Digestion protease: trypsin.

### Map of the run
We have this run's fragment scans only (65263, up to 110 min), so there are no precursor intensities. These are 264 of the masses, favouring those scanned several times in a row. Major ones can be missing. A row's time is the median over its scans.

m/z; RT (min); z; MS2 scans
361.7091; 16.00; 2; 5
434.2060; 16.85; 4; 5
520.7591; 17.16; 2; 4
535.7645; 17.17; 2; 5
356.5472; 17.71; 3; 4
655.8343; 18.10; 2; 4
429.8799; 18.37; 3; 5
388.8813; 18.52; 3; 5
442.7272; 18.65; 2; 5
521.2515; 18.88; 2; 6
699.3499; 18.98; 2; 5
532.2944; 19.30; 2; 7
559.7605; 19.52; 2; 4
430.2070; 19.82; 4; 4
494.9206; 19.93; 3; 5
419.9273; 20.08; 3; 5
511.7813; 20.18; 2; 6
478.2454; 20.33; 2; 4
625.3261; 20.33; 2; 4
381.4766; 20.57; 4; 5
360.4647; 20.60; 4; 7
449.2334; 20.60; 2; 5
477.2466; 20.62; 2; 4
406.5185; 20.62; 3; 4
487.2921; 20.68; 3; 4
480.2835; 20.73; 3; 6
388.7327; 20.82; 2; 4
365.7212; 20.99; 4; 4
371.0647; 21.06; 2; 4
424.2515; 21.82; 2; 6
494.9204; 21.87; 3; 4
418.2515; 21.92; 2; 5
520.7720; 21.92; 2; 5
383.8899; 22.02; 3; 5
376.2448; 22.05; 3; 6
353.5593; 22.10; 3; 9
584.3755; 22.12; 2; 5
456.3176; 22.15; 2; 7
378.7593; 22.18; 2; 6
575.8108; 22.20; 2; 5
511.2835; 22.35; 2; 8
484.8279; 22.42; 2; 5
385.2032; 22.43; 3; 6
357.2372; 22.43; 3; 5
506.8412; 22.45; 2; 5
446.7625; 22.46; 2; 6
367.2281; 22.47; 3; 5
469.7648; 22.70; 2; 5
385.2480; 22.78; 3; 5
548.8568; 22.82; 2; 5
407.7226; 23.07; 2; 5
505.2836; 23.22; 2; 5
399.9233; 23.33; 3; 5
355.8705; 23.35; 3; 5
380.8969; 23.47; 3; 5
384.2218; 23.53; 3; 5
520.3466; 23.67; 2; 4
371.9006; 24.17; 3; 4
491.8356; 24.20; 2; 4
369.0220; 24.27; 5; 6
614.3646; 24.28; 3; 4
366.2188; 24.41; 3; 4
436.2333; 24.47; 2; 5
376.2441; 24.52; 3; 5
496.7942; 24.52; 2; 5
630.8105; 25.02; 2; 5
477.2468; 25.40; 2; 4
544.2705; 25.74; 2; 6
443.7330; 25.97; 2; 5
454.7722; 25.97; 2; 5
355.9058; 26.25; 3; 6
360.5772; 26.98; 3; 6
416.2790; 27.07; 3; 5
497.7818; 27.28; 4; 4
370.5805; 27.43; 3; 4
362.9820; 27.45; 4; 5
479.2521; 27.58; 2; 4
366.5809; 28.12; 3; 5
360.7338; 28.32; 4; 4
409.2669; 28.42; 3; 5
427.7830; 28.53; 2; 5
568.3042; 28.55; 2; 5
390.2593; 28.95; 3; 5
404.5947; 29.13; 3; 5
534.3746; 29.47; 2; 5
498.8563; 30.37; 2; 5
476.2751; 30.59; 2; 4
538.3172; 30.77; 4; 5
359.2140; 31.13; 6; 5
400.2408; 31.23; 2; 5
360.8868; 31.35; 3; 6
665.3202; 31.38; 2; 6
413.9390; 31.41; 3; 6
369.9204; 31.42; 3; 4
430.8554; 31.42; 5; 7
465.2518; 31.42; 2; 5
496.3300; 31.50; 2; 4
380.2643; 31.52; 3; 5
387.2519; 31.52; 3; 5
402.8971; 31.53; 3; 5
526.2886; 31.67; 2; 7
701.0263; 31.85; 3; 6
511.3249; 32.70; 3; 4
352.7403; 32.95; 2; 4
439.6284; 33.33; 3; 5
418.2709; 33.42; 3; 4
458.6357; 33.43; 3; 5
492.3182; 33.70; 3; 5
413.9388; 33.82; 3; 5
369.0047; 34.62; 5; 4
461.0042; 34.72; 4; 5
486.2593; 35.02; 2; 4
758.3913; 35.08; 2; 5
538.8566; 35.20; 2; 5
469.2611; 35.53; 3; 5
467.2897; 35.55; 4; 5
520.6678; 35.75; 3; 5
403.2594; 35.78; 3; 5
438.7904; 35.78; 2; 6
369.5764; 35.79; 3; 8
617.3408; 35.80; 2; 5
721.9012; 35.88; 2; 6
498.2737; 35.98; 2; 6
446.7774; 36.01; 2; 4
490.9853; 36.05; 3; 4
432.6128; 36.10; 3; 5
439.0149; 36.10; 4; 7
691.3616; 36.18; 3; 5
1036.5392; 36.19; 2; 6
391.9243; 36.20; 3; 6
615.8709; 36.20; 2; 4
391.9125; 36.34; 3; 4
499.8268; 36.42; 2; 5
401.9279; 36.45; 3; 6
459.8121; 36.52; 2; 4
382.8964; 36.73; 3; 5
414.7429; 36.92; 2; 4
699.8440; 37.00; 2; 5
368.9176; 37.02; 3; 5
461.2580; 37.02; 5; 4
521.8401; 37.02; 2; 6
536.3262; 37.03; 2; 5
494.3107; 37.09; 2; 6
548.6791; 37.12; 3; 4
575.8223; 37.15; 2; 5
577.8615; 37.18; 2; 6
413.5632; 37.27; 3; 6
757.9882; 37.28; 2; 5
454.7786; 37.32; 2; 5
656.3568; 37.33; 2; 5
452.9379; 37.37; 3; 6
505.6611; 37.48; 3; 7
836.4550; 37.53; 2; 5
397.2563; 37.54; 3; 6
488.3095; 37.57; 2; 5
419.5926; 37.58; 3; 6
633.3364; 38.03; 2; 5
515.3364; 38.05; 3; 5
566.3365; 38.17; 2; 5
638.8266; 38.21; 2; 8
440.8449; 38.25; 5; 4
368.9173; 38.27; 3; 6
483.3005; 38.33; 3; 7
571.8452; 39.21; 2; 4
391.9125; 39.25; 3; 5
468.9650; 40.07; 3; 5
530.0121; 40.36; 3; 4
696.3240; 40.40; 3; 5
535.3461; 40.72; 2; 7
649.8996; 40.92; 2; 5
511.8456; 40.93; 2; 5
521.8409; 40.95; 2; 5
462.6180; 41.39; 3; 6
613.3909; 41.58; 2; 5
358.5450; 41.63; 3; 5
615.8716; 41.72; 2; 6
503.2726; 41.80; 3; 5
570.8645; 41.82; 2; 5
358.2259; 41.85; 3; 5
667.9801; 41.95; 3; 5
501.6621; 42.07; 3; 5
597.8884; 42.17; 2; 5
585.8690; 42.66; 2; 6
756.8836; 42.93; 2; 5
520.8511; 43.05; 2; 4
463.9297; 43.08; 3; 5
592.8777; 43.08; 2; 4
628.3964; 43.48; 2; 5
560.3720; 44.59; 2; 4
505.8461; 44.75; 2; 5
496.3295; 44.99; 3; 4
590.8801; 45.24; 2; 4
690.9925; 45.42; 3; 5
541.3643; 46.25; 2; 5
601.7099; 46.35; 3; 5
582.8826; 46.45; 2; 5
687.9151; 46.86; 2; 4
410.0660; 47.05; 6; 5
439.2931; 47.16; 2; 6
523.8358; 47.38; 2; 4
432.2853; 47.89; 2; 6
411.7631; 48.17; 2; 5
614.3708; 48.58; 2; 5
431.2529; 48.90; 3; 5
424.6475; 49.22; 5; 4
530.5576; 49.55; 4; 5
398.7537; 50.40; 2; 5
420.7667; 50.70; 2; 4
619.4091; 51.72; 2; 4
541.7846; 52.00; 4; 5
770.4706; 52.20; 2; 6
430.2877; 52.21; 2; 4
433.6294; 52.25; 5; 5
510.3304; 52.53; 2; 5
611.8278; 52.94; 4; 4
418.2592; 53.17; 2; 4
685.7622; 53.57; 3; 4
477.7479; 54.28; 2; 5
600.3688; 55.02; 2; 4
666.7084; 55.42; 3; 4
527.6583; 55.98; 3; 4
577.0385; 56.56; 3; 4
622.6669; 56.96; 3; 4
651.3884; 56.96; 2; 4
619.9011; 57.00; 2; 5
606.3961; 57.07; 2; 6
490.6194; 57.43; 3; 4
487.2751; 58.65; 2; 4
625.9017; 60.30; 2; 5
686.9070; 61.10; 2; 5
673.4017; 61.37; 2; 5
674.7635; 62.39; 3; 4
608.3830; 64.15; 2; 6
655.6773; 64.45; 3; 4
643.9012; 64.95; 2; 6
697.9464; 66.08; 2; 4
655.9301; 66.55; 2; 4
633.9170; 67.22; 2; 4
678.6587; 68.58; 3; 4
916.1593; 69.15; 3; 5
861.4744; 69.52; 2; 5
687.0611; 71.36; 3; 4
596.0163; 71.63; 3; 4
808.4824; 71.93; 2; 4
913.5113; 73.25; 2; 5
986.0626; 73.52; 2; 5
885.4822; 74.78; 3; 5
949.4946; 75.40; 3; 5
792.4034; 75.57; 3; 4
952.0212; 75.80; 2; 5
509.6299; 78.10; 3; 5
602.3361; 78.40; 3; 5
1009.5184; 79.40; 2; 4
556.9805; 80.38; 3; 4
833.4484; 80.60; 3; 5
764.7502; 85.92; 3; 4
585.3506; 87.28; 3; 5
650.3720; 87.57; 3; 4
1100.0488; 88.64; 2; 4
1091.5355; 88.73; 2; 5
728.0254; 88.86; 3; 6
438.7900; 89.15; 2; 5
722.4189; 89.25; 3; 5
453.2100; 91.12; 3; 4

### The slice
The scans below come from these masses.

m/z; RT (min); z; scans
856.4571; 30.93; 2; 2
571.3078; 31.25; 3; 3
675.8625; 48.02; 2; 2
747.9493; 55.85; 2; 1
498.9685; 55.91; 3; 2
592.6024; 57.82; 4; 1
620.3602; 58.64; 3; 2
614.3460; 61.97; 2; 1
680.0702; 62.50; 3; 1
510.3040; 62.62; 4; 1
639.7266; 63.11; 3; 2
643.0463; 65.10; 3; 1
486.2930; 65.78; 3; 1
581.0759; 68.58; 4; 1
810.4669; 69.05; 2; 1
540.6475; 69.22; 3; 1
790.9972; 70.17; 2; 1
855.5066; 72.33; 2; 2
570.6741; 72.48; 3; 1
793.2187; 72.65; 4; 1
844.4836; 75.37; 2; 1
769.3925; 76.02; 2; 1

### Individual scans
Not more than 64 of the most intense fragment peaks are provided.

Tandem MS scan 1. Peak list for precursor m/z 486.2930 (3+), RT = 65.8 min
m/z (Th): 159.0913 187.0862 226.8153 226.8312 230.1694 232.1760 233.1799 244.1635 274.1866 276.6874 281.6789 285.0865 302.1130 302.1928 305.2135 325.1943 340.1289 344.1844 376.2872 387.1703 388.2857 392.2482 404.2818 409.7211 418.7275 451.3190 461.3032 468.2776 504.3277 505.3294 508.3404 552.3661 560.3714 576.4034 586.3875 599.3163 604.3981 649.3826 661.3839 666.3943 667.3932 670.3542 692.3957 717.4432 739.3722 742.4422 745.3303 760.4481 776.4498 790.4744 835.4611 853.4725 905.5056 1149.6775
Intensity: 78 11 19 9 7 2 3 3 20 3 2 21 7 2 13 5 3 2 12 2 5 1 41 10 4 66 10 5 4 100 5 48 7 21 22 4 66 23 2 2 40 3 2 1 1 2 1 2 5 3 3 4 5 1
Fragment ions: 451.3190 -> y1 +K(+304.21); 552.3661 -> y2 +T; 276.6874 -> y2^2+; 667.3932 -> y3 +D; 853.4725 -> y4 +W; 404.2818 -> b1 +(+304.21)-V; 505.3294 -> b2 +T; 604.3981 -> b3 +V; 790.4744 -> b4 +W; 905.5056 -> b5 +D; 649.3826 -> y3-H2O; 325.1943 -> y3-H2O^2+; 835.4611 -> y4-H2O; 418.7275 -> y4-NH3^2+; 586.3875 -> b3-H2O; 376.2872 -> a1; 576.4034 -> a3; 302.1130 -> internal WD; 159.0913 -> imm(W); 305.2135 -> whole tag
Likeliest peptide: (+304.21)-VTVWDTK(+304.21)
Confidence: secure

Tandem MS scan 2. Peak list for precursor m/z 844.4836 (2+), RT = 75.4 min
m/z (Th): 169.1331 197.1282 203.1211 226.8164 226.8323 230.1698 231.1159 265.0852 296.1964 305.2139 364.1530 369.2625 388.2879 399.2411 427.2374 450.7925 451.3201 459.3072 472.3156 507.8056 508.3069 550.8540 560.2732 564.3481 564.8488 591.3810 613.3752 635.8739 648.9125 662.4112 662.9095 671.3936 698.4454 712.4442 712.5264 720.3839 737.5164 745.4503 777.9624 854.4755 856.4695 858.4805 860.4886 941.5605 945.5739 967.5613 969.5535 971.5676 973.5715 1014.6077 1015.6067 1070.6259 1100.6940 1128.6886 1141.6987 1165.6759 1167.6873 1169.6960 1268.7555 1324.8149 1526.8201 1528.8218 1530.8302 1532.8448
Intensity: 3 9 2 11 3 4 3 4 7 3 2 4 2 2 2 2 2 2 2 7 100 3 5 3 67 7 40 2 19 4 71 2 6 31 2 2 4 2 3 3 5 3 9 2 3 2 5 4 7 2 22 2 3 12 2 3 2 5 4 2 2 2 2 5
Fragment ions: 265.0852 -> y2 +MD; 364.1530 -> y3 +V; 560.2732 -> y5 +PV; 737.5164 -> b1 +(+304.21)-K(+304.21); 1015.6067 -> b3 +YD; 1128.6886 -> b4 +I; 564.8488 -> b4^2+; 613.3752 -> b5^2+ +P; 1324.8149 -> b6 +V; 662.9095 -> b6^2+; 712.4442 -> b7^2+ +V; 777.9624 -> b8^2+ +M; 1100.6940 -> a4; 169.1331 -> internal PV-CO; 197.1282 -> internal PV; 203.1211 -> internal VM-CO; 231.1159 -> internal VM; 296.1964 -> internal PVV; 427.2374 -> internal PVVM; 305.2139 -> whole tag
Likeliest peptide: (+304.21)-K(+304.21)YDIPVVMD
Confidence: secure

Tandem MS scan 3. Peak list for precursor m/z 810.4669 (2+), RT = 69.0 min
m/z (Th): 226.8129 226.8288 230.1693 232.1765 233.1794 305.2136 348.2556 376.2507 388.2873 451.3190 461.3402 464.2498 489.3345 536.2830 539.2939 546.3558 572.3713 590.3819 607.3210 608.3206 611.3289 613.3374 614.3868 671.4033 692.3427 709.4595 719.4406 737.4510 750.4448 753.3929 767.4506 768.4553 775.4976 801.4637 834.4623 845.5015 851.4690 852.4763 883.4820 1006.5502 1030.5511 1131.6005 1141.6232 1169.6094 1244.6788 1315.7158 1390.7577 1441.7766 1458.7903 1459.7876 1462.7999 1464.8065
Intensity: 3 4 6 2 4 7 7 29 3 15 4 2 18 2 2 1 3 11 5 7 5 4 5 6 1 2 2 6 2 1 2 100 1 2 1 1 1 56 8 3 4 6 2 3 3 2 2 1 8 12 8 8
Fragment ions: 451.3190 -> y1 +K(+304.21); 614.3868 -> y2 +Y; 671.4033 -> y3 +G; 768.4553 -> y4 +P; 883.4820 -> y5 +D; 1030.5511 -> y6 +F; 1131.6005 -> y7 +T; 1244.6788 -> y8 +I; 376.2507 -> b1 +(+304.21)-A; 489.3345 -> b2 +I; 590.3819 -> b3 +T; 737.4510 -> b4 +F; 852.4763 -> b5 +D; 1006.5502 -> b7 +PG; 1169.6094 -> b8 +Y; 750.4448 -> y4-H2O; 572.3713 -> b3-H2O; 719.4406 -> b4-H2O; 834.4623 -> b5-H2O; 348.2556 -> a1; 461.3402 -> a2; 709.4595 -> a4; 1141.6232 -> a8; 801.4637 -> prec-H2O^2+; 305.2136 -> whole tag
Likeliest peptide: (+304.21)-AITFDPGYK(+304.21)
Confidence: secure

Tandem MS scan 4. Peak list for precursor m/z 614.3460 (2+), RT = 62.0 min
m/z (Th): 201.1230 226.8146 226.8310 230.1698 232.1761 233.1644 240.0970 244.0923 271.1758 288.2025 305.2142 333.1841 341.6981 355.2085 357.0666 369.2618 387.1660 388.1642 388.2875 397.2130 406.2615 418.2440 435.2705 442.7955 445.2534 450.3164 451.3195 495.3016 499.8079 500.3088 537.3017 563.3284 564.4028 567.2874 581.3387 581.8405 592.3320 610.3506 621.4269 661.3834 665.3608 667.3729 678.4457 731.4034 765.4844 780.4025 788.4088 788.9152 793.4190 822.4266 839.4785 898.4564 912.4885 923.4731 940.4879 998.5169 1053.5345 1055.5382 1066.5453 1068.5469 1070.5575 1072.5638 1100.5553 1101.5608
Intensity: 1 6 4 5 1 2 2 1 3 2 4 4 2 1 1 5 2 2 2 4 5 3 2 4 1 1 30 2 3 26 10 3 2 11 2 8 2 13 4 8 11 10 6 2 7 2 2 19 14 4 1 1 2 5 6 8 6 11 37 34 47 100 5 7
Fragment ions: 288.2025 -> y2 +LR; 435.2705 -> y3 +F; 563.3284 -> y4 +Q; 822.4266 -> y6 +MQ; 406.2615 -> b1 +(+304.21)-T; 537.3017 -> b2 +M; 665.3608 -> b3 +Q; 793.4190 -> b4 +Q; 940.4879 -> b5 +F; 271.1758 -> y2-NH3; 418.2440 -> y3-NH3; 912.4885 -> a5; 305.2142 -> whole tag
Likeliest peptide: (+304.21)-TMQQFLR
Confidence: probable

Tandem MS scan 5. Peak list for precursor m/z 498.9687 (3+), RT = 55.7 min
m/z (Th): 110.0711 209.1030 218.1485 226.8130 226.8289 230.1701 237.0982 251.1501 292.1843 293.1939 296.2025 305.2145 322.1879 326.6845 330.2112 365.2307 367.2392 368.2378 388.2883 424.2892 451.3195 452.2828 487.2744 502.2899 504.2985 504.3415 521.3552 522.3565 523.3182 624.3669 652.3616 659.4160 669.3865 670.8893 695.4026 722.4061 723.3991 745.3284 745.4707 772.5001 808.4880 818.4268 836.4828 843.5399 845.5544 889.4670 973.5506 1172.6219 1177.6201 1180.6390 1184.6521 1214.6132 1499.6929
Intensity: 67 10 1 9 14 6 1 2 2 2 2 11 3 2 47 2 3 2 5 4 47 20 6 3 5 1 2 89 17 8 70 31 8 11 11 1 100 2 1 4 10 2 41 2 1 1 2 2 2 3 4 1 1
Fragment ions: 451.3195 -> y1 +K(+304.21); 522.3565 -> y2 +A; 659.4160 -> y3 +H; 330.2112 -> y3^2+; 772.5001 -> y4 +I; 843.5399 -> y5 +A; 452.2828 -> b1 +(+304.21)-F; 523.3182 -> b2 +A; 652.3616 -> b3 +E; 723.3991 -> b4 +A; 836.4828 -> b5 +I; 973.5506 -> b6 +H; 487.2744 -> b6^2+; 424.2892 -> a1; 624.3669 -> a3; 695.4026 -> a4; 808.4880 -> a5; 209.1030 -> internal HA; 251.1501 -> internal IH; 322.1879 -> internal AIH; 110.0711 -> imm(H); 305.2145 -> whole tag
Likeliest peptide: (+304.21)-FAEAIHAK(+304.21)
Confidence: secure

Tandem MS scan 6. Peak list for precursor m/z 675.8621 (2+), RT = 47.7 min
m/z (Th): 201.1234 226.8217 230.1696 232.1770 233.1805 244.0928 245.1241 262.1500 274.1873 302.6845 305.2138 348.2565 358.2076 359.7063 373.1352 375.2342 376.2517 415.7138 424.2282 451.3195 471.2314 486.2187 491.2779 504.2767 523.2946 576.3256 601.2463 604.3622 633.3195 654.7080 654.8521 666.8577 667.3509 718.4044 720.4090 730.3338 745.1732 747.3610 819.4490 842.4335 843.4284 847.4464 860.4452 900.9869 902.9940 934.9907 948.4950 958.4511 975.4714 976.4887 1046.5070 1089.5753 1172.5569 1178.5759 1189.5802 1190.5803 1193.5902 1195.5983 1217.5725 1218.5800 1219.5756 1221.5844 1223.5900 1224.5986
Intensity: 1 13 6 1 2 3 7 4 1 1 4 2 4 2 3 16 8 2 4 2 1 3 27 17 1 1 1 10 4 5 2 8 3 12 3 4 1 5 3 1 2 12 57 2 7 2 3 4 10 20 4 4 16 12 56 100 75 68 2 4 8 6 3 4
Fragment ions: 262.1500 -> y2 +SR; 375.2342 -> y3 +L; 504.2767 -> y4 +E; 633.3195 -> y5 +E; 747.3610 -> y6 +N; 860.4452 -> y7 +I; 975.4714 -> y8 +D; 376.2517 -> b1 +(+304.21)-A; 491.2779 -> b2 +D; 604.3622 -> b3 +I; 718.4044 -> b4 +N; 847.4464 -> b5 +E; 976.4887 -> b6 +E; 1089.5753 -> b7 +L; 245.1241 -> y2-NH3; 358.2076 -> y3-NH3; 730.3338 -> y6-NH3; 842.4335 -> y7-H2O; 958.4511 -> y8-NH3; 348.2565 -> a1; 819.4490 -> a5; 948.4950 -> a6; 666.8577 -> prec-H2O^2+; 667.3509 -> prec-NH3^2+; 373.1352 -> internal NEE; 486.2187 -> internal INEE; 305.2138 -> whole tag
Likeliest peptide: (+304.21)-ADINEELSR
Confidence: secure

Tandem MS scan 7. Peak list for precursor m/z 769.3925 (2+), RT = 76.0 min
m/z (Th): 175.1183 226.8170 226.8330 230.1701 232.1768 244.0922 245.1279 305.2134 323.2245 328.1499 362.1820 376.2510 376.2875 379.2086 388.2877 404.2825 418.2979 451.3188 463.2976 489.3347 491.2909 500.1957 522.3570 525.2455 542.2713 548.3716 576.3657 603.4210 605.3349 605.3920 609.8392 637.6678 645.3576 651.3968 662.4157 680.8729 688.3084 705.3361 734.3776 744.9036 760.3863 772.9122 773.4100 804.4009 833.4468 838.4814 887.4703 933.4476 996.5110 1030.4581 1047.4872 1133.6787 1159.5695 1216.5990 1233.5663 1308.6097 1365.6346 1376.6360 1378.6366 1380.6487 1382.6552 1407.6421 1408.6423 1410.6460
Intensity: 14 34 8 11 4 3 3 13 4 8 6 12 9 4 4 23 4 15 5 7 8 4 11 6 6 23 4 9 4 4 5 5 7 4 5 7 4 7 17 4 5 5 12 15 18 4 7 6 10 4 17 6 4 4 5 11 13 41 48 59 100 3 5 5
Fragment ions: 175.1183 -> y1 +R; 379.2086 -> y3 +GF; 542.2713 -> y4 +Y; 705.3361 -> y5 +Y; 804.4009 -> y6 +V; 933.4476 -> y7 +E; 1047.4872 -> y8 +N; 491.2909 -> b1 +(+304.21)-W; 605.3349 -> b2 +N; 734.3776 -> b3 +E; 833.4468 -> b4 +V; 996.5110 -> b5 +Y; 1159.5695 -> b6 +Y; 1216.5990 -> b7 +G; 362.1820 -> y3-NH3; 525.2455 -> y4-NH3; 688.3084 -> y5-NH3; 1030.4581 -> y8-NH3; 463.2976 -> a1; 760.3863 -> prec-H2O^2+; 305.2134 -> whole tag
Likeliest peptide: (+304.21)-WNEVYYGFR
Confidence: secure

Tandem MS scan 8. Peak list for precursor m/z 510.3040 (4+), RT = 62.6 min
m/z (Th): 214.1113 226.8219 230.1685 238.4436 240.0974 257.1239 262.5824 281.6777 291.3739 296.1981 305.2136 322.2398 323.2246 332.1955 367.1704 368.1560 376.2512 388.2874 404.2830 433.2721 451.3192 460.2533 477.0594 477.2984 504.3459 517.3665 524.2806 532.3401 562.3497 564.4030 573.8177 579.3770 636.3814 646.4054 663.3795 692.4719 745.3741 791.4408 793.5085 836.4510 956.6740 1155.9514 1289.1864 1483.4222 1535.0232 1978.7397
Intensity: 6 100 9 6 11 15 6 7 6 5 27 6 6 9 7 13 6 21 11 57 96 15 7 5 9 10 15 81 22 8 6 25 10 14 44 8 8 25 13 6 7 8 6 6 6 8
Fragment ions: 451.3192 -> y1 +K(+304.21); 579.3770 -> y2 +Q; 793.5085 -> y4 +TL; 433.2721 -> b1 +(+304.21)-Q; 532.3401 -> b2 +V; 663.3795 -> b3 +M; 791.4408 -> b4 +Q; 562.3497 -> y2-NH3; 281.6777 -> y2-NH3^2+; 504.3459 -> a2; 257.1239 -> internal QQ; 305.2136 -> whole tag
Likeliest peptide: (+304.21)-QVMQQQVVTLQK(+304.21)
Confidence: secure

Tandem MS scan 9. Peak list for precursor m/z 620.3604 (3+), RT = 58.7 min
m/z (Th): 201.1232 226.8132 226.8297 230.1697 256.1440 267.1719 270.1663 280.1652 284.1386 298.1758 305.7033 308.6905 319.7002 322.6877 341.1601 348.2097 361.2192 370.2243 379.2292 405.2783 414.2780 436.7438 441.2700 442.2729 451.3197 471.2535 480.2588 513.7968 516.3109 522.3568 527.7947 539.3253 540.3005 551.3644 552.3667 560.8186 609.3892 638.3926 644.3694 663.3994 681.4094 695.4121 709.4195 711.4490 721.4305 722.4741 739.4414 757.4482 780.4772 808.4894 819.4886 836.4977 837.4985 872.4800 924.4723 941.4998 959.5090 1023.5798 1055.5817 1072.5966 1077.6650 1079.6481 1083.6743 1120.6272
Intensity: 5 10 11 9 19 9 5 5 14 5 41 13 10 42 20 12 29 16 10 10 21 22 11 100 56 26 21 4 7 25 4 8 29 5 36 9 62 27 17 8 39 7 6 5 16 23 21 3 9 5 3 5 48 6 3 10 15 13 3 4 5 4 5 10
Fragment ions: 451.3197 -> y1 +K(+304.21); 552.3667 -> y2 +T; 681.4094 -> y3 +Q(+0.98); 780.4772 -> y4 +V; 837.4985 -> y5 +G; 1023.5798 -> y6 +W; 1120.6272 -> y7 +P; 560.8186 -> y7^2+; 442.2729 -> b1 +(+304.21)-H; 539.3253 -> b2 +P; 270.1663 -> b2^2+; 638.3926 -> b3 +V; 319.7002 -> b3^2+; 739.4414 -> b4 +T; 370.2243 -> b4^2+; 836.4977 -> b5 +P; 540.3005 -> b7^2+ +WG; 663.3994 -> y3-H2O; 819.4886 -> y5-H2O; 721.4305 -> b4-H2O; 361.2192 -> b4-H2O^2+; 414.2780 -> a1; 711.4490 -> a4; 201.1232 -> internal VT; 256.1440 -> internal PW-CO; 280.1652 -> internal PVT-H2O; 284.1386 -> internal PW; 298.1758 -> internal PVT; 341.1601 -> internal PWG
Likeliest peptide: (+304.21)-HPVTPWGVQ(+0.98)TK(+304.21)
Confidence: secure

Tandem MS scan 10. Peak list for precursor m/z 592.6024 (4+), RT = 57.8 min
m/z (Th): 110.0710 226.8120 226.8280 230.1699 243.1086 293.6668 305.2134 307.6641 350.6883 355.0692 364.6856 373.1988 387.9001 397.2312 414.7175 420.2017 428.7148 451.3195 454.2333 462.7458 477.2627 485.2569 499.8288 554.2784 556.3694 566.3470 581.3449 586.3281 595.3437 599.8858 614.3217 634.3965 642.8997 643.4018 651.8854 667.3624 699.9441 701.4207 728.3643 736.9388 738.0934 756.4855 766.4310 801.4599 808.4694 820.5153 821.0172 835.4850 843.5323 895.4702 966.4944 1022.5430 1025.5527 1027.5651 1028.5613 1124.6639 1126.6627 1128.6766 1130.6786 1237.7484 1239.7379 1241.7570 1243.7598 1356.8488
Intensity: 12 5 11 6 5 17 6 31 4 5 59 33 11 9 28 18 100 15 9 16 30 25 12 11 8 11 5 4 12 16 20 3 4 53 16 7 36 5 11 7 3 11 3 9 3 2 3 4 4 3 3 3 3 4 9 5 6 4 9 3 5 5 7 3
Fragment ions: 451.3195 -> y1 +K(+304.21); 566.3470 -> y2 +D; 499.8288 -> y3^2+ +K(+304.21); 556.3694 -> y4^2+ +I; 599.8858 -> y5^2+ +S; 643.4018 -> y6^2+ +S; 699.9441 -> y7^2+ +I; 756.4855 -> y8^2+ +L; 820.5153 -> y9^2+ +Q; 477.2627 -> b2 +(+304.21)-GD; 614.3217 -> b3 +H; 307.6641 -> b3^2+; 728.3643 -> b4 +N; 364.6856 -> b4^2+; 428.7148 -> b5^2+ +Q; 485.2569 -> b6^2+ +L; 634.3965 -> y6-H2O^2+; 420.2017 -> b5-NH3^2+; 586.3281 -> a3; 243.1086 -> internal NQ; 110.0710 -> imm(H); 305.2134 -> whole tag; 821.0172 -> y9^2+ iso1
Likeliest peptide: (+304.21)-GDHNQLISSIK(+304.21)DK(+304.21)
Confidence: secure

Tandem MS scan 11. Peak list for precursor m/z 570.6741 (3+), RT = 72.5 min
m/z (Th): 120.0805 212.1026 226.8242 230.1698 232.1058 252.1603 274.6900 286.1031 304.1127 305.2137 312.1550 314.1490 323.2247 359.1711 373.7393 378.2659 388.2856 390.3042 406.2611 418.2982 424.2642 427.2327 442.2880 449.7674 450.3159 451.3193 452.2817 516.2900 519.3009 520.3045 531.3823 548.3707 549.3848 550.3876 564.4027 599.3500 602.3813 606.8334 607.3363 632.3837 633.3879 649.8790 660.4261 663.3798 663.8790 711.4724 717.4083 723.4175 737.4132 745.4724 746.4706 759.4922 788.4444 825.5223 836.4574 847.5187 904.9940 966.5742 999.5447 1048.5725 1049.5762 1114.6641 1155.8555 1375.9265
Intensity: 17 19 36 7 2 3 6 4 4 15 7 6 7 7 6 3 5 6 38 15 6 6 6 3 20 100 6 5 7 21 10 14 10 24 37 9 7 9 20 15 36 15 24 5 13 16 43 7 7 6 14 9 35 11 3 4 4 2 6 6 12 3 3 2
Fragment ions: 451.3193 -> y1 +K(+304.21); 564.4027 -> y2 +L; 711.4724 -> y3 +F; 406.2611 -> b1 +(+304.21)-T; 602.3813 -> b3 +PV; 717.4083 -> b4 +D; 788.4444 -> b5 +A; 999.5447 -> b7 +PN; 378.2659 -> a1; 312.1550 -> internal PVD; 359.1711 -> internal PNF; 120.0805 -> imm(F); 305.2137 -> whole tag
Likeliest peptide: (+304.21)-TPVDAPNFLK(+304.21)
Confidence: secure
Probably mixed in: (+304.21)-SQLLTSDLVK(+304.21)/3 at m/z 571.35, with 520.3045 -> b2; 550.3876 -> y2; 633.3879 -> b3; 746.4706 -> b4; 847.5187 -> b5; 966.5742 -> y6; 1049.5762 -> b7

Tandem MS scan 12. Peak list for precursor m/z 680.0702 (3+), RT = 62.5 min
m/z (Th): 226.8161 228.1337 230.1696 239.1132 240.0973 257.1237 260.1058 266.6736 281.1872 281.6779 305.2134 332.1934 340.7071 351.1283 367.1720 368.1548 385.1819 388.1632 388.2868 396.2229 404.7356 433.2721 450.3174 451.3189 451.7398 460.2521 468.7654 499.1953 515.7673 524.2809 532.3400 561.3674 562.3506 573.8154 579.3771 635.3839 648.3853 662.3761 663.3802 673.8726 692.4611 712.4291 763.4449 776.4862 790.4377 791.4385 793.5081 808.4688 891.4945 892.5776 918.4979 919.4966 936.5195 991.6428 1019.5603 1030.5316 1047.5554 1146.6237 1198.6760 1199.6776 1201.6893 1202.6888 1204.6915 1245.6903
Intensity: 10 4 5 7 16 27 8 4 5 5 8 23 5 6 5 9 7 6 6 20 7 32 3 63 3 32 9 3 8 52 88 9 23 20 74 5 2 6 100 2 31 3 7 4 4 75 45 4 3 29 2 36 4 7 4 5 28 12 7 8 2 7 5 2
The same neutral mass as scan 8, at another charge and at about the same time. Shared peaks include scan 8's b1, b2, b3, b4, y1, y2 and y4.
Fragment ions: 451.3189 -> y1 +K(+304.21); 579.3771 -> y2 +Q; 692.4611 -> y3 +L; 793.5081 -> y4 +T; 892.5776 -> y5 +V; 991.6428 -> y6 +V; 433.2721 -> b1 +(+304.21)-Q; 532.3400 -> b2 +V; 663.3802 -> b3 +M; 791.4385 -> b4 +Q; 919.4966 -> b5 +Q; 1047.5554 -> b6 +Q; 1146.6237 -> b7 +V; 1245.6903 -> b8 +V; 561.3674 -> y2-H2O; 562.3506 -> y2-NH3; 281.6779 -> y2-NH3^2+; 776.4862 -> y4-NH3; 1030.5316 -> b6-NH3; 635.3839 -> a3; 763.4449 -> a4; 1019.5603 -> a6; 228.1337 -> internal QV; 257.1237 -> internal QQ; 260.1058 -> internal MQ; 385.1819 -> internal QQQ; 388.1632 -> internal MQQ; 305.2134 -> whole tag
Likeliest peptide: (+304.21)-QVMQQQVVTLQK(+304.21)
Confidence: secure

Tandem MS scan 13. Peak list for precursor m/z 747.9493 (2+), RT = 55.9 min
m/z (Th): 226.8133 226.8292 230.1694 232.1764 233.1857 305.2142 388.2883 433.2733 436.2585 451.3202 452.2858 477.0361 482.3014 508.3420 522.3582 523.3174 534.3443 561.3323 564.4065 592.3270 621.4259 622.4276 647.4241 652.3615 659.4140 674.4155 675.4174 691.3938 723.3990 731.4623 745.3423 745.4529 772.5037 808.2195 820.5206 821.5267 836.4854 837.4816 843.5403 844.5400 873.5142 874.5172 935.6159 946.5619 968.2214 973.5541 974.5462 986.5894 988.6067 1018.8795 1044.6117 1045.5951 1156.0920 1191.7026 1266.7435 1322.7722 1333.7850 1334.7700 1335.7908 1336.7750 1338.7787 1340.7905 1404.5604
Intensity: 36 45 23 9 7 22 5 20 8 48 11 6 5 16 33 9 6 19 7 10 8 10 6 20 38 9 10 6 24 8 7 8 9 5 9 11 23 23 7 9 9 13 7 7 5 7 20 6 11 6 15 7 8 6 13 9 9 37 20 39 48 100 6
Same neutral mass as scan 5, at another charge and at about the same time. The peaks in common include that scan's b4, b5, b6, y1, y2, y3, y4 and y5.
Fragment ions: 451.3202 -> y1 +K(+304.21); 522.3582 -> y2 +A; 659.4140 -> y3 +H; 772.5037 -> y4 +I; 843.5403 -> y5 +A; 452.2858 -> b1 +(+304.21)-F; 523.3174 -> b2 +A; 652.3615 -> b3 +E; 723.3990 -> b4 +A; 836.4854 -> b5 +I; 973.5541 -> b6 +H; 305.2142 -> whole tag; 837.4816 -> b5 iso1
Likeliest peptide: (+304.21)-FAEAIHAK(+304.21)
Confidence: secure
Probably mixed in: (+304.21)-QQLAQLGK(+304.21)/2 at m/z 747.47, with 508.3420 -> y2; 561.3323 -> b2; 621.4259 -> y3; 674.4155 -> b3; 745.4529 -> b4; 820.5206 -> y5; 873.5142 -> b5

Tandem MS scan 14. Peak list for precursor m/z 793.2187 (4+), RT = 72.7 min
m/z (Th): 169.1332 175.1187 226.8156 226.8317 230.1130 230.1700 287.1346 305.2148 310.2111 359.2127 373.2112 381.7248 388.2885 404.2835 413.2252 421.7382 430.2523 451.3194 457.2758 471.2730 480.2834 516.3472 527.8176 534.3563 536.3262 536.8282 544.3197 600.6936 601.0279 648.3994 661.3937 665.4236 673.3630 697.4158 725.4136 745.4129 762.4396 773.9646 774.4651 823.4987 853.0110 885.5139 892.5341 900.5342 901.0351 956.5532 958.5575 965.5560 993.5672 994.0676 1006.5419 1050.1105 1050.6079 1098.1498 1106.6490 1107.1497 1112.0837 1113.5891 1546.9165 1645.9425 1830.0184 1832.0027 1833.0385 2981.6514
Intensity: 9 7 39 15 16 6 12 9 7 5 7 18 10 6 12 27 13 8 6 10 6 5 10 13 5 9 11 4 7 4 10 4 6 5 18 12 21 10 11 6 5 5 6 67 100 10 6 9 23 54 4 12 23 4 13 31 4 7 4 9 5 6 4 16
Fragment ions: 175.1187 -> y1 +R; 544.3197 -> y5; 673.3630 -> y6 +E; 885.5139 -> y8 +IV; 956.5532 -> y9 +A; 1546.9165 -> y12 +GK(+304.21)T; 773.9646 -> y12^2+; 823.4987 -> y13^2+ +V; 900.5342 -> y15^2+ +PG; 600.6936 -> y15^3+; 993.5672 -> y17^2+ +GE; 1050.1105 -> y18^2+ +I; 1106.6490 -> y19^2+ +L; 534.3563 -> b2 +TK(+304.21); 648.3994 -> b3 +N; 762.4396 -> b4 +N; 381.7248 -> b4^2+; 430.2523 -> b5^2+ +P; 958.5575 -> b6 +V; 536.3262 -> b7^2+ +L; 516.3472 -> b2-H2O; 745.4129 -> b4-NH3; 373.2112 -> b4-NH3^2+; 421.7382 -> b5-NH3^2+; 471.2730 -> b6-NH3^2+; 527.8176 -> b7-NH3^2+; 310.2111 -> internal PVL; 661.3937 -> internal K(+304.21)NN; 305.2148 -> whole tag; 601.0279 -> y15^3+ iso1; 774.4651 -> y12^2+ iso1; 901.0351 -> y15^2+ iso1; 994.0676 -> y17^2+ iso1; 1050.6079 -> y18^2+ iso1; 1107.1497 -> y19^2+ iso1
Likeliest peptide: TK(+304.21)NNPVLIGEPGVGK(+304.21)TAIVEGLAQR
Confidence: secure

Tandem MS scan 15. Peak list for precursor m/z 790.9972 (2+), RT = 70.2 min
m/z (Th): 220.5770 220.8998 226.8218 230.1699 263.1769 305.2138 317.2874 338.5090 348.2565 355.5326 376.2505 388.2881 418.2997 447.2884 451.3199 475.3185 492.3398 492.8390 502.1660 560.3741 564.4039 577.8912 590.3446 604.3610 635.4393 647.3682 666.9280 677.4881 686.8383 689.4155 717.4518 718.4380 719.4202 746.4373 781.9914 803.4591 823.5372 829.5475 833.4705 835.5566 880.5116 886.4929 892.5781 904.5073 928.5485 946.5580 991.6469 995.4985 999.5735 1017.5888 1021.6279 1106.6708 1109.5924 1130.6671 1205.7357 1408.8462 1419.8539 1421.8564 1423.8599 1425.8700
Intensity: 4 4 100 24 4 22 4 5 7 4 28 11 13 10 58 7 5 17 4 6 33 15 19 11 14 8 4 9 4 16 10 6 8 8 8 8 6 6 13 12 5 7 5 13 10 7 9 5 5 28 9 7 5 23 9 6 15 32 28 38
Fragment ions: 451.3199 -> y1 +K(+304.21); 564.4039 -> y2 +I; 635.4393 -> y3 +A; 835.5566 -> y5 +SI; 991.6469 -> y7 +GV; 1106.6708 -> y8 +D; 1205.7357 -> y9 +V; 376.2505 -> b1 +(+304.21)-A; 475.3185 -> b2 +V; 590.3446 -> b3 +D; 647.3682 -> b4 +G; 746.4373 -> b5 +V; 833.4705 -> b6 +S; 946.5580 -> b7 +I; 1017.5888 -> b8 +A; 1130.6671 -> b9 +I; 928.5485 -> b7-H2O; 999.5735 -> b8-H2O; 348.2565 -> a1; 718.4380 -> a5; 781.9914 -> prec-H2O^2+; 305.2138 -> whole tag
Likeliest peptide: (+304.21)-AVDGVSIAIK(+304.21)
Confidence: secure

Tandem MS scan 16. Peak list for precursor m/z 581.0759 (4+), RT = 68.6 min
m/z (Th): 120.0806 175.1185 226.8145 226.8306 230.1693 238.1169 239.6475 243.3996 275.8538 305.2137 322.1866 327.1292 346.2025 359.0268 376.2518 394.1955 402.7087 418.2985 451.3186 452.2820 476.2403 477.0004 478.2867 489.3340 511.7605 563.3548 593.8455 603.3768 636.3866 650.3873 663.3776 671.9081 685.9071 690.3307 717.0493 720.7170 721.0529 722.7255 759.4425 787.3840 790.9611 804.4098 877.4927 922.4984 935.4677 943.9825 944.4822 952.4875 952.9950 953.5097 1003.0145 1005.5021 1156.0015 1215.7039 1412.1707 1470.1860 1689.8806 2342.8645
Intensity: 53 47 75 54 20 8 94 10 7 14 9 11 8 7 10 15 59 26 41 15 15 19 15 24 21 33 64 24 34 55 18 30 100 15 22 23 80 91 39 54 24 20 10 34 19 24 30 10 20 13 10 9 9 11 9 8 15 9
Fragment ions: 175.1185 -> y1 +R; 478.2867 -> y3 +FR; 239.6475 -> y3^2+; 804.4098 -> y6 +PND; 402.7087 -> y6^2+; 476.2403 -> y7^2+ +F; 511.7605 -> y8^2+ +A; 952.4875 -> y16^2+; 418.2985 -> b1 +(+304.21)-L; 489.3340 -> b2 +A; 603.3768 -> b3 +N; 593.8455 -> b8^2+; 650.3873 -> b9^2+ +I; 685.9071 -> b10^2+ +A; 759.4425 -> b11^2+ +F; 922.4984 -> b14^2+ +PND; 690.3307 -> y5-NH3; 787.3840 -> y6-NH3; 394.1955 -> y6-NH3^2+; 943.9825 -> y16-NH3^2+; 327.1292 -> internal PND; 120.0806 -> imm(F); 305.2137 -> whole tag; 944.4822 -> y16-NH3^2+ iso1; 952.9950 -> y16^2+ iso1
Likeliest peptide: (+304.21)-LANLREQGIAFPNDFRR
Confidence: secure

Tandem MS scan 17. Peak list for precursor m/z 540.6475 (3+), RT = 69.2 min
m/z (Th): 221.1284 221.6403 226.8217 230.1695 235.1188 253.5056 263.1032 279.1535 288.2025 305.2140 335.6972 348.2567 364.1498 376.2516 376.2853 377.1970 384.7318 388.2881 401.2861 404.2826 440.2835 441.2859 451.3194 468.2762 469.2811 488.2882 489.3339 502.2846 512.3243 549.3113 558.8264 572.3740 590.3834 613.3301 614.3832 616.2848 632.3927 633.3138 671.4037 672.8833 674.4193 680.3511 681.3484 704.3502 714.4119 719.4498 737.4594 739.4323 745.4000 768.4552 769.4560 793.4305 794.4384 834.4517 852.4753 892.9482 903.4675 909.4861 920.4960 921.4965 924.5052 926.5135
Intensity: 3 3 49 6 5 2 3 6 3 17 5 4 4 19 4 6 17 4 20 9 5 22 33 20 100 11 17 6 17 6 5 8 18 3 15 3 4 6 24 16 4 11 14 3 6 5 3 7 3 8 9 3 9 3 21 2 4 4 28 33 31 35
Same neutral mass as scan 3, at another charge and at about the same time. The peaks in common include that scan's b1, b2, b3, b5, y1, y2, y3 and y4.
Fragment ions: 451.3194 -> y1 +K(+304.21); 614.3832 -> y2 +Y; 671.4037 -> y3 +G; 768.4552 -> y4 +P; 384.7318 -> y4^2+; 376.2516 -> b1 +(+304.21)-A; 489.3339 -> b2 +I; 590.3834 -> b3 +T; 852.4753 -> b5 +FD; 572.3740 -> b3-H2O; 348.2567 -> a1; 364.1498 -> internal TFD; 305.2140 -> whole tag
Likeliest peptide: (+304.21)-AITFDPGYK(+304.21)
Confidence: secure
Probably mixed in: (+304.21)-VVEHPHILDIAQQAMR/4 at m/z 541.05, with 377.1970 -> y3; 632.3927 -> b3; 633.3138 -> y5; 704.3502 -> y6; 769.4560 -> b4

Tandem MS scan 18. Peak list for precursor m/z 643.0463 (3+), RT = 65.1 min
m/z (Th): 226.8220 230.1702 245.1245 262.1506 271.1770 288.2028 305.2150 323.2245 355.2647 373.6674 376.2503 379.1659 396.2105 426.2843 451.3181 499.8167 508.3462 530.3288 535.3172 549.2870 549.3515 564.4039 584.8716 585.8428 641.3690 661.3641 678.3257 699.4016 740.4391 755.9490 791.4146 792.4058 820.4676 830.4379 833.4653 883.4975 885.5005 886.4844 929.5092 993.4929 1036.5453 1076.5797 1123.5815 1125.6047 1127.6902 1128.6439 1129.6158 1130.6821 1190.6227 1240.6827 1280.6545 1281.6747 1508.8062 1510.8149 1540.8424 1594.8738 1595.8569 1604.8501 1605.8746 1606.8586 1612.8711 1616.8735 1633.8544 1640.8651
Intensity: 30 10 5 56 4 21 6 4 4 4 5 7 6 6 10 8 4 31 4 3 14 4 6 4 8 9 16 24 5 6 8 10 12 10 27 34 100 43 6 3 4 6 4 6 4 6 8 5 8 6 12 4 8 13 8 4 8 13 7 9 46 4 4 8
Fragment ions: 288.2028 -> y2 +LR; 530.3288 -> y4 +LE; 830.4379 -> y7 +AND; 929.5092 -> y8 +V; 1076.5797 -> y9 +F; 1190.6227 -> y10 +N; 426.2843 -> b2^2+ +(+304.21)-K(+304.21)N; 499.8167 -> b3^2+ +F; 549.3515 -> b4^2+ +V; 584.8716 -> b5^2+ +A; 699.4016 -> b7^2+ +ND; 755.9490 -> b8^2+ +L; 820.4676 -> b9^2+ +E; 271.1770 -> y2-NH3; 305.2150 -> whole tag
Likeliest peptide: (+304.21)-K(+304.21)NFVANDLELR
Confidence: favoured
Runners-up: (+304.21)-K(+304.21)NFVANDIELR, outside chance
Probably mixed in: (+304.21)-EDEIAAEAMGINTTR/3 at m/z 642.32, with 549.2870 -> b2; 661.3641 -> y6; 678.3257 -> b3; 791.4146 -> b4; 792.4058 -> y7

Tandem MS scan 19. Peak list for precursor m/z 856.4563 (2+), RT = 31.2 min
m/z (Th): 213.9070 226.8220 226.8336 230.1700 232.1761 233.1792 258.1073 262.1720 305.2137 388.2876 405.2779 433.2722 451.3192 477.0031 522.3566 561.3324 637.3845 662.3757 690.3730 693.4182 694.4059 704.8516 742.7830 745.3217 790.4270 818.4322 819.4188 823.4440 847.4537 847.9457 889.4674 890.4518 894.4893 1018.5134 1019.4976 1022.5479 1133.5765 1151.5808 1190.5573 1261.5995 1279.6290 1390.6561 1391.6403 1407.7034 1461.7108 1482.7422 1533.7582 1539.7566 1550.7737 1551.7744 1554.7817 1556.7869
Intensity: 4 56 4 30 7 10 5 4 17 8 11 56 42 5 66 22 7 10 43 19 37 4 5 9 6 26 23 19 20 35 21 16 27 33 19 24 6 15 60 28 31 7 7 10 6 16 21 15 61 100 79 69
Fragment ions: 451.3192 -> y1 +K(+304.21); 522.3566 -> y2 +A; 637.3845 -> y3 +N(+0.98); 694.4059 -> y4 +G; 823.4440 -> y5 +E; 894.4893 -> y6 +A; 1022.5479 -> y7 +Q; 1151.5808 -> y8 +E; 1279.6290 -> y9 +Q; 433.2722 -> b1 +(+304.21)-Q; 561.3324 -> b2 +Q; 690.3730 -> b3 +E; 818.4322 -> b4 +Q; 889.4674 -> b5 +A; 1018.5134 -> b6 +E; 1190.5573 -> b8 +GN(+0.98); 1261.5995 -> b9 +A; 1133.5765 -> y8-H2O; 405.2779 -> a1; 662.3757 -> a3; 847.4537 -> prec-H2O^2+; 847.9457 -> prec-NH3^2+; 258.1073 -> internal QE; 305.2137 -> whole tag
Likeliest peptide: (+304.21)-QQEQAEGN(+0.98)AK(+304.21)
Confidence: secure

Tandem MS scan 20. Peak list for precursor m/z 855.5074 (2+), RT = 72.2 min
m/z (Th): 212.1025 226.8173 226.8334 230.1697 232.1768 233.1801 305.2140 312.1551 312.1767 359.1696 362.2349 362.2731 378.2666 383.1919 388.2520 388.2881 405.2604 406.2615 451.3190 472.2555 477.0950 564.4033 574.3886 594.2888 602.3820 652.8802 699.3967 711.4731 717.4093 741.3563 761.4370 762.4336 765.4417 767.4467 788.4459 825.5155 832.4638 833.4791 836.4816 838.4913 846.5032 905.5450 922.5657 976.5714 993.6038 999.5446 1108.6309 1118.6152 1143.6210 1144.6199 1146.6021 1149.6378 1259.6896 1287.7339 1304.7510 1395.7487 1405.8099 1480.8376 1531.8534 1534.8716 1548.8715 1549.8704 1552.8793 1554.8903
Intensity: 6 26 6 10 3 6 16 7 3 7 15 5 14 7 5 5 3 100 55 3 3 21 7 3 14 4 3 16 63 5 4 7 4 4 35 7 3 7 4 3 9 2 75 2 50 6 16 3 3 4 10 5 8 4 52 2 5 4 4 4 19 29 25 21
The same neutral mass as scan 11, in a different charge state and at about the same time. Shared peaks include scan 11's b1, b3, b4, b5, b7, y1, y2 and y3.
Fragment ions: 451.3190 -> y1 +K(+304.21); 564.4033 -> y2 +L; 711.4731 -> y3 +F; 825.5155 -> y4 +N; 922.5657 -> y5 +P; 993.6038 -> y6 +A; 1108.6309 -> y7 +D; 1304.7510 -> y9 +PV; 652.8802 -> y9^2+; 406.2615 -> b1 +(+304.21)-T; 602.3820 -> b3 +PV; 717.4093 -> b4 +D; 788.4459 -> b5 +A; 999.5446 -> b7 +PN; 1146.6021 -> b8 +F; 1259.6896 -> b9 +L; 905.5450 -> y5-NH3; 976.5714 -> y6-NH3; 1287.7339 -> y9-NH3; 699.3967 -> b4-H2O; 378.2666 -> a1; 574.3886 -> a3; 1118.6152 -> a8; 846.5032 -> prec-H2O^2+; 212.1025 -> internal PN; 312.1551 -> internal PVD; 359.1696 -> internal PNF; 383.1919 -> internal PVDA; 472.2555 -> internal PNFL; 594.2888 -> internal PVDAPN; 305.2140 -> whole tag
Likeliest peptide: (+304.21)-TPVDAPNFLK(+304.21)
Confidence: secure

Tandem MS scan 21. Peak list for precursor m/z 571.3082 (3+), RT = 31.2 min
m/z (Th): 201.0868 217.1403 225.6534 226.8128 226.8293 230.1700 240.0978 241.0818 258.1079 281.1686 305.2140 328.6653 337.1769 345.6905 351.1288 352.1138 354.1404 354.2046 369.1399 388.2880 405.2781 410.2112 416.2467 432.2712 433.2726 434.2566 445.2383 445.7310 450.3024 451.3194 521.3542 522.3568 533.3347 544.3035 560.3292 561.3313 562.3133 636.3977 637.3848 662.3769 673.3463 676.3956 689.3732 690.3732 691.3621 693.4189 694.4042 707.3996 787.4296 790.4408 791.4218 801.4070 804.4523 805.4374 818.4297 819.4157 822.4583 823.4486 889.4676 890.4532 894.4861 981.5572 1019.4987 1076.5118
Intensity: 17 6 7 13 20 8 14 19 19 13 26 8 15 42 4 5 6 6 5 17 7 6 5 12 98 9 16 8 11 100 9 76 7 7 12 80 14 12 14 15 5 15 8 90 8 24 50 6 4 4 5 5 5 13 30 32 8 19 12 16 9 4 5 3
The same neutral mass as scan 19, at another charge and at about the same time. The peaks in common include that scan's b4, b5, y1, y2, y3, y4, y5 and y6.
Fragment ions: 451.3194 -> y1 +K(+304.21); 522.3568 -> y2 +A; 637.3848 -> y3 +N(+0.98); 694.4042 -> y4 +G; 823.4486 -> y5 +E; 894.4861 -> y6 +A; 433.2726 -> b1 +(+304.21)-Q; 561.3313 -> b2 +Q; 690.3732 -> b3 +E; 818.4297 -> b4 +Q; 889.4676 -> b5 +A; 676.3956 -> y4-H2O; 805.4374 -> y5-H2O; 544.3035 -> b2-NH3; 673.3463 -> b3-NH3; 801.4070 -> b4-NH3; 405.2781 -> a1; 533.3347 -> a2; 662.3769 -> a3; 790.4408 -> a4; 201.0868 -> internal AE; 240.0978 -> internal QE-H2O; 258.1079 -> internal QE; 305.2140 -> whole tag
Likeliest peptide: (+304.21)-QQEQAEGN(+0.98)AK(+304.21)
Confidence: favoured
Runners-up: (+304.21)-QQEQ(+0.98)AEGNAK(+304.21), outside chance

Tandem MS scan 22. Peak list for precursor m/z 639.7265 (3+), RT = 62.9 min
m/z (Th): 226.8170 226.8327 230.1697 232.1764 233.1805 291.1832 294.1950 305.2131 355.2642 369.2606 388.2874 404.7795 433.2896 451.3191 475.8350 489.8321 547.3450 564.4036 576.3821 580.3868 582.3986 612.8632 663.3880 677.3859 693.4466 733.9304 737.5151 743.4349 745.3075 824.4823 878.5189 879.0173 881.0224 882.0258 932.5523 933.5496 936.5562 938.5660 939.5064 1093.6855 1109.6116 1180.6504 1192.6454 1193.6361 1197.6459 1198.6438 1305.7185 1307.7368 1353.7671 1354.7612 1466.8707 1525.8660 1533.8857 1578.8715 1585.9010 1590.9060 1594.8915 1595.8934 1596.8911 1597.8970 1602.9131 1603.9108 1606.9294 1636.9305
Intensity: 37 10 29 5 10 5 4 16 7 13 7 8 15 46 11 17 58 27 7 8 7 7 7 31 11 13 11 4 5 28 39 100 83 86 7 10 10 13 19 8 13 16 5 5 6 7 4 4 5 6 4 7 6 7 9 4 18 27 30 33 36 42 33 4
Fragment ions: 451.3191 -> y1 +K(+304.21); 564.4036 -> y2 +L; 693.4466 -> y3 +E; 824.4823 -> y4 +M; 939.5064 -> y5 +D; 1109.6116 -> y7 +GI; 1180.6504 -> y8 +A; 737.5151 -> b1 +(+304.21)-K(+304.21); 369.2606 -> b1^2+; 404.7795 -> b2^2+ +A; 433.2896 -> b3^2+ +G; 489.8321 -> b4^2+ +I; 1093.6855 -> b5 +D; 547.3450 -> b5^2+; 612.8632 -> b6^2+ +M; 1353.7671 -> b7 +E; 677.3859 -> b7^2+; 733.9304 -> b8^2+ +L; 305.2131 -> whole tag; 1354.7612 -> b7 iso1
Likeliest peptide: (+304.21)-K(+304.21)AGIDMELK(+304.21)
Confidence: secure

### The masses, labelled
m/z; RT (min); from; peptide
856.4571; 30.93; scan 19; (+304.21)-QQEQAEGN(+0.98)AK(+304.21)
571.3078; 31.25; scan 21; (+304.21)-QQEQAEGN(+0.98)AK(+304.21) (site uncertain)
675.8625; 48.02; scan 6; (+304.21)-ADINEELSR
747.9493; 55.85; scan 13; (+304.21)-FAEAIHAK(+304.21)
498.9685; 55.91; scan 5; (+304.21)-FAEAIHAK(+304.21)
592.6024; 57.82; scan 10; (+304.21)-GDHNQLISSIK(+304.21)DK(+304.21)
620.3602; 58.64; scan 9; (+304.21)-HPVTPWGVQ(+0.98)TK(+304.21)
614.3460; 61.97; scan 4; (+304.21)-TMQQFLR
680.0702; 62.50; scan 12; (+304.21)-QVMQQQVVTLQK(+304.21)
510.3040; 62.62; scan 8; (+304.21)-QVMQQQVVTLQK(+304.21)
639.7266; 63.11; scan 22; (+304.21)-K(+304.21)AGIDMELK(+304.21)
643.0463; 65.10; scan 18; (+304.21)-K(+304.21)NFVANDLELR (I or L uncertain)
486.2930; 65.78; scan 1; (+304.21)-VTVWDTK(+304.21)
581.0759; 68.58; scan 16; (+304.21)-LANLREQGIAFPNDFRR
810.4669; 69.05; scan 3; (+304.21)-AITFDPGYK(+304.21)
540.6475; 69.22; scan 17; (+304.21)-AITFDPGYK(+304.21)
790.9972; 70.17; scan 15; (+304.21)-AVDGVSIAIK(+304.21)
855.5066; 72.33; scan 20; (+304.21)-TPVDAPNFLK(+304.21)
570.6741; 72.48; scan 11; (+304.21)-TPVDAPNFLK(+304.21)
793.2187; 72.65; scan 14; TK(+304.21)NNPVLIGEPGVGK(+304.21)TAIVEGLAQR
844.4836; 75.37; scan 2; (+304.21)-K(+304.21)YDIPVVMD
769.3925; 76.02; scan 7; (+304.21)-WNEVYYGFR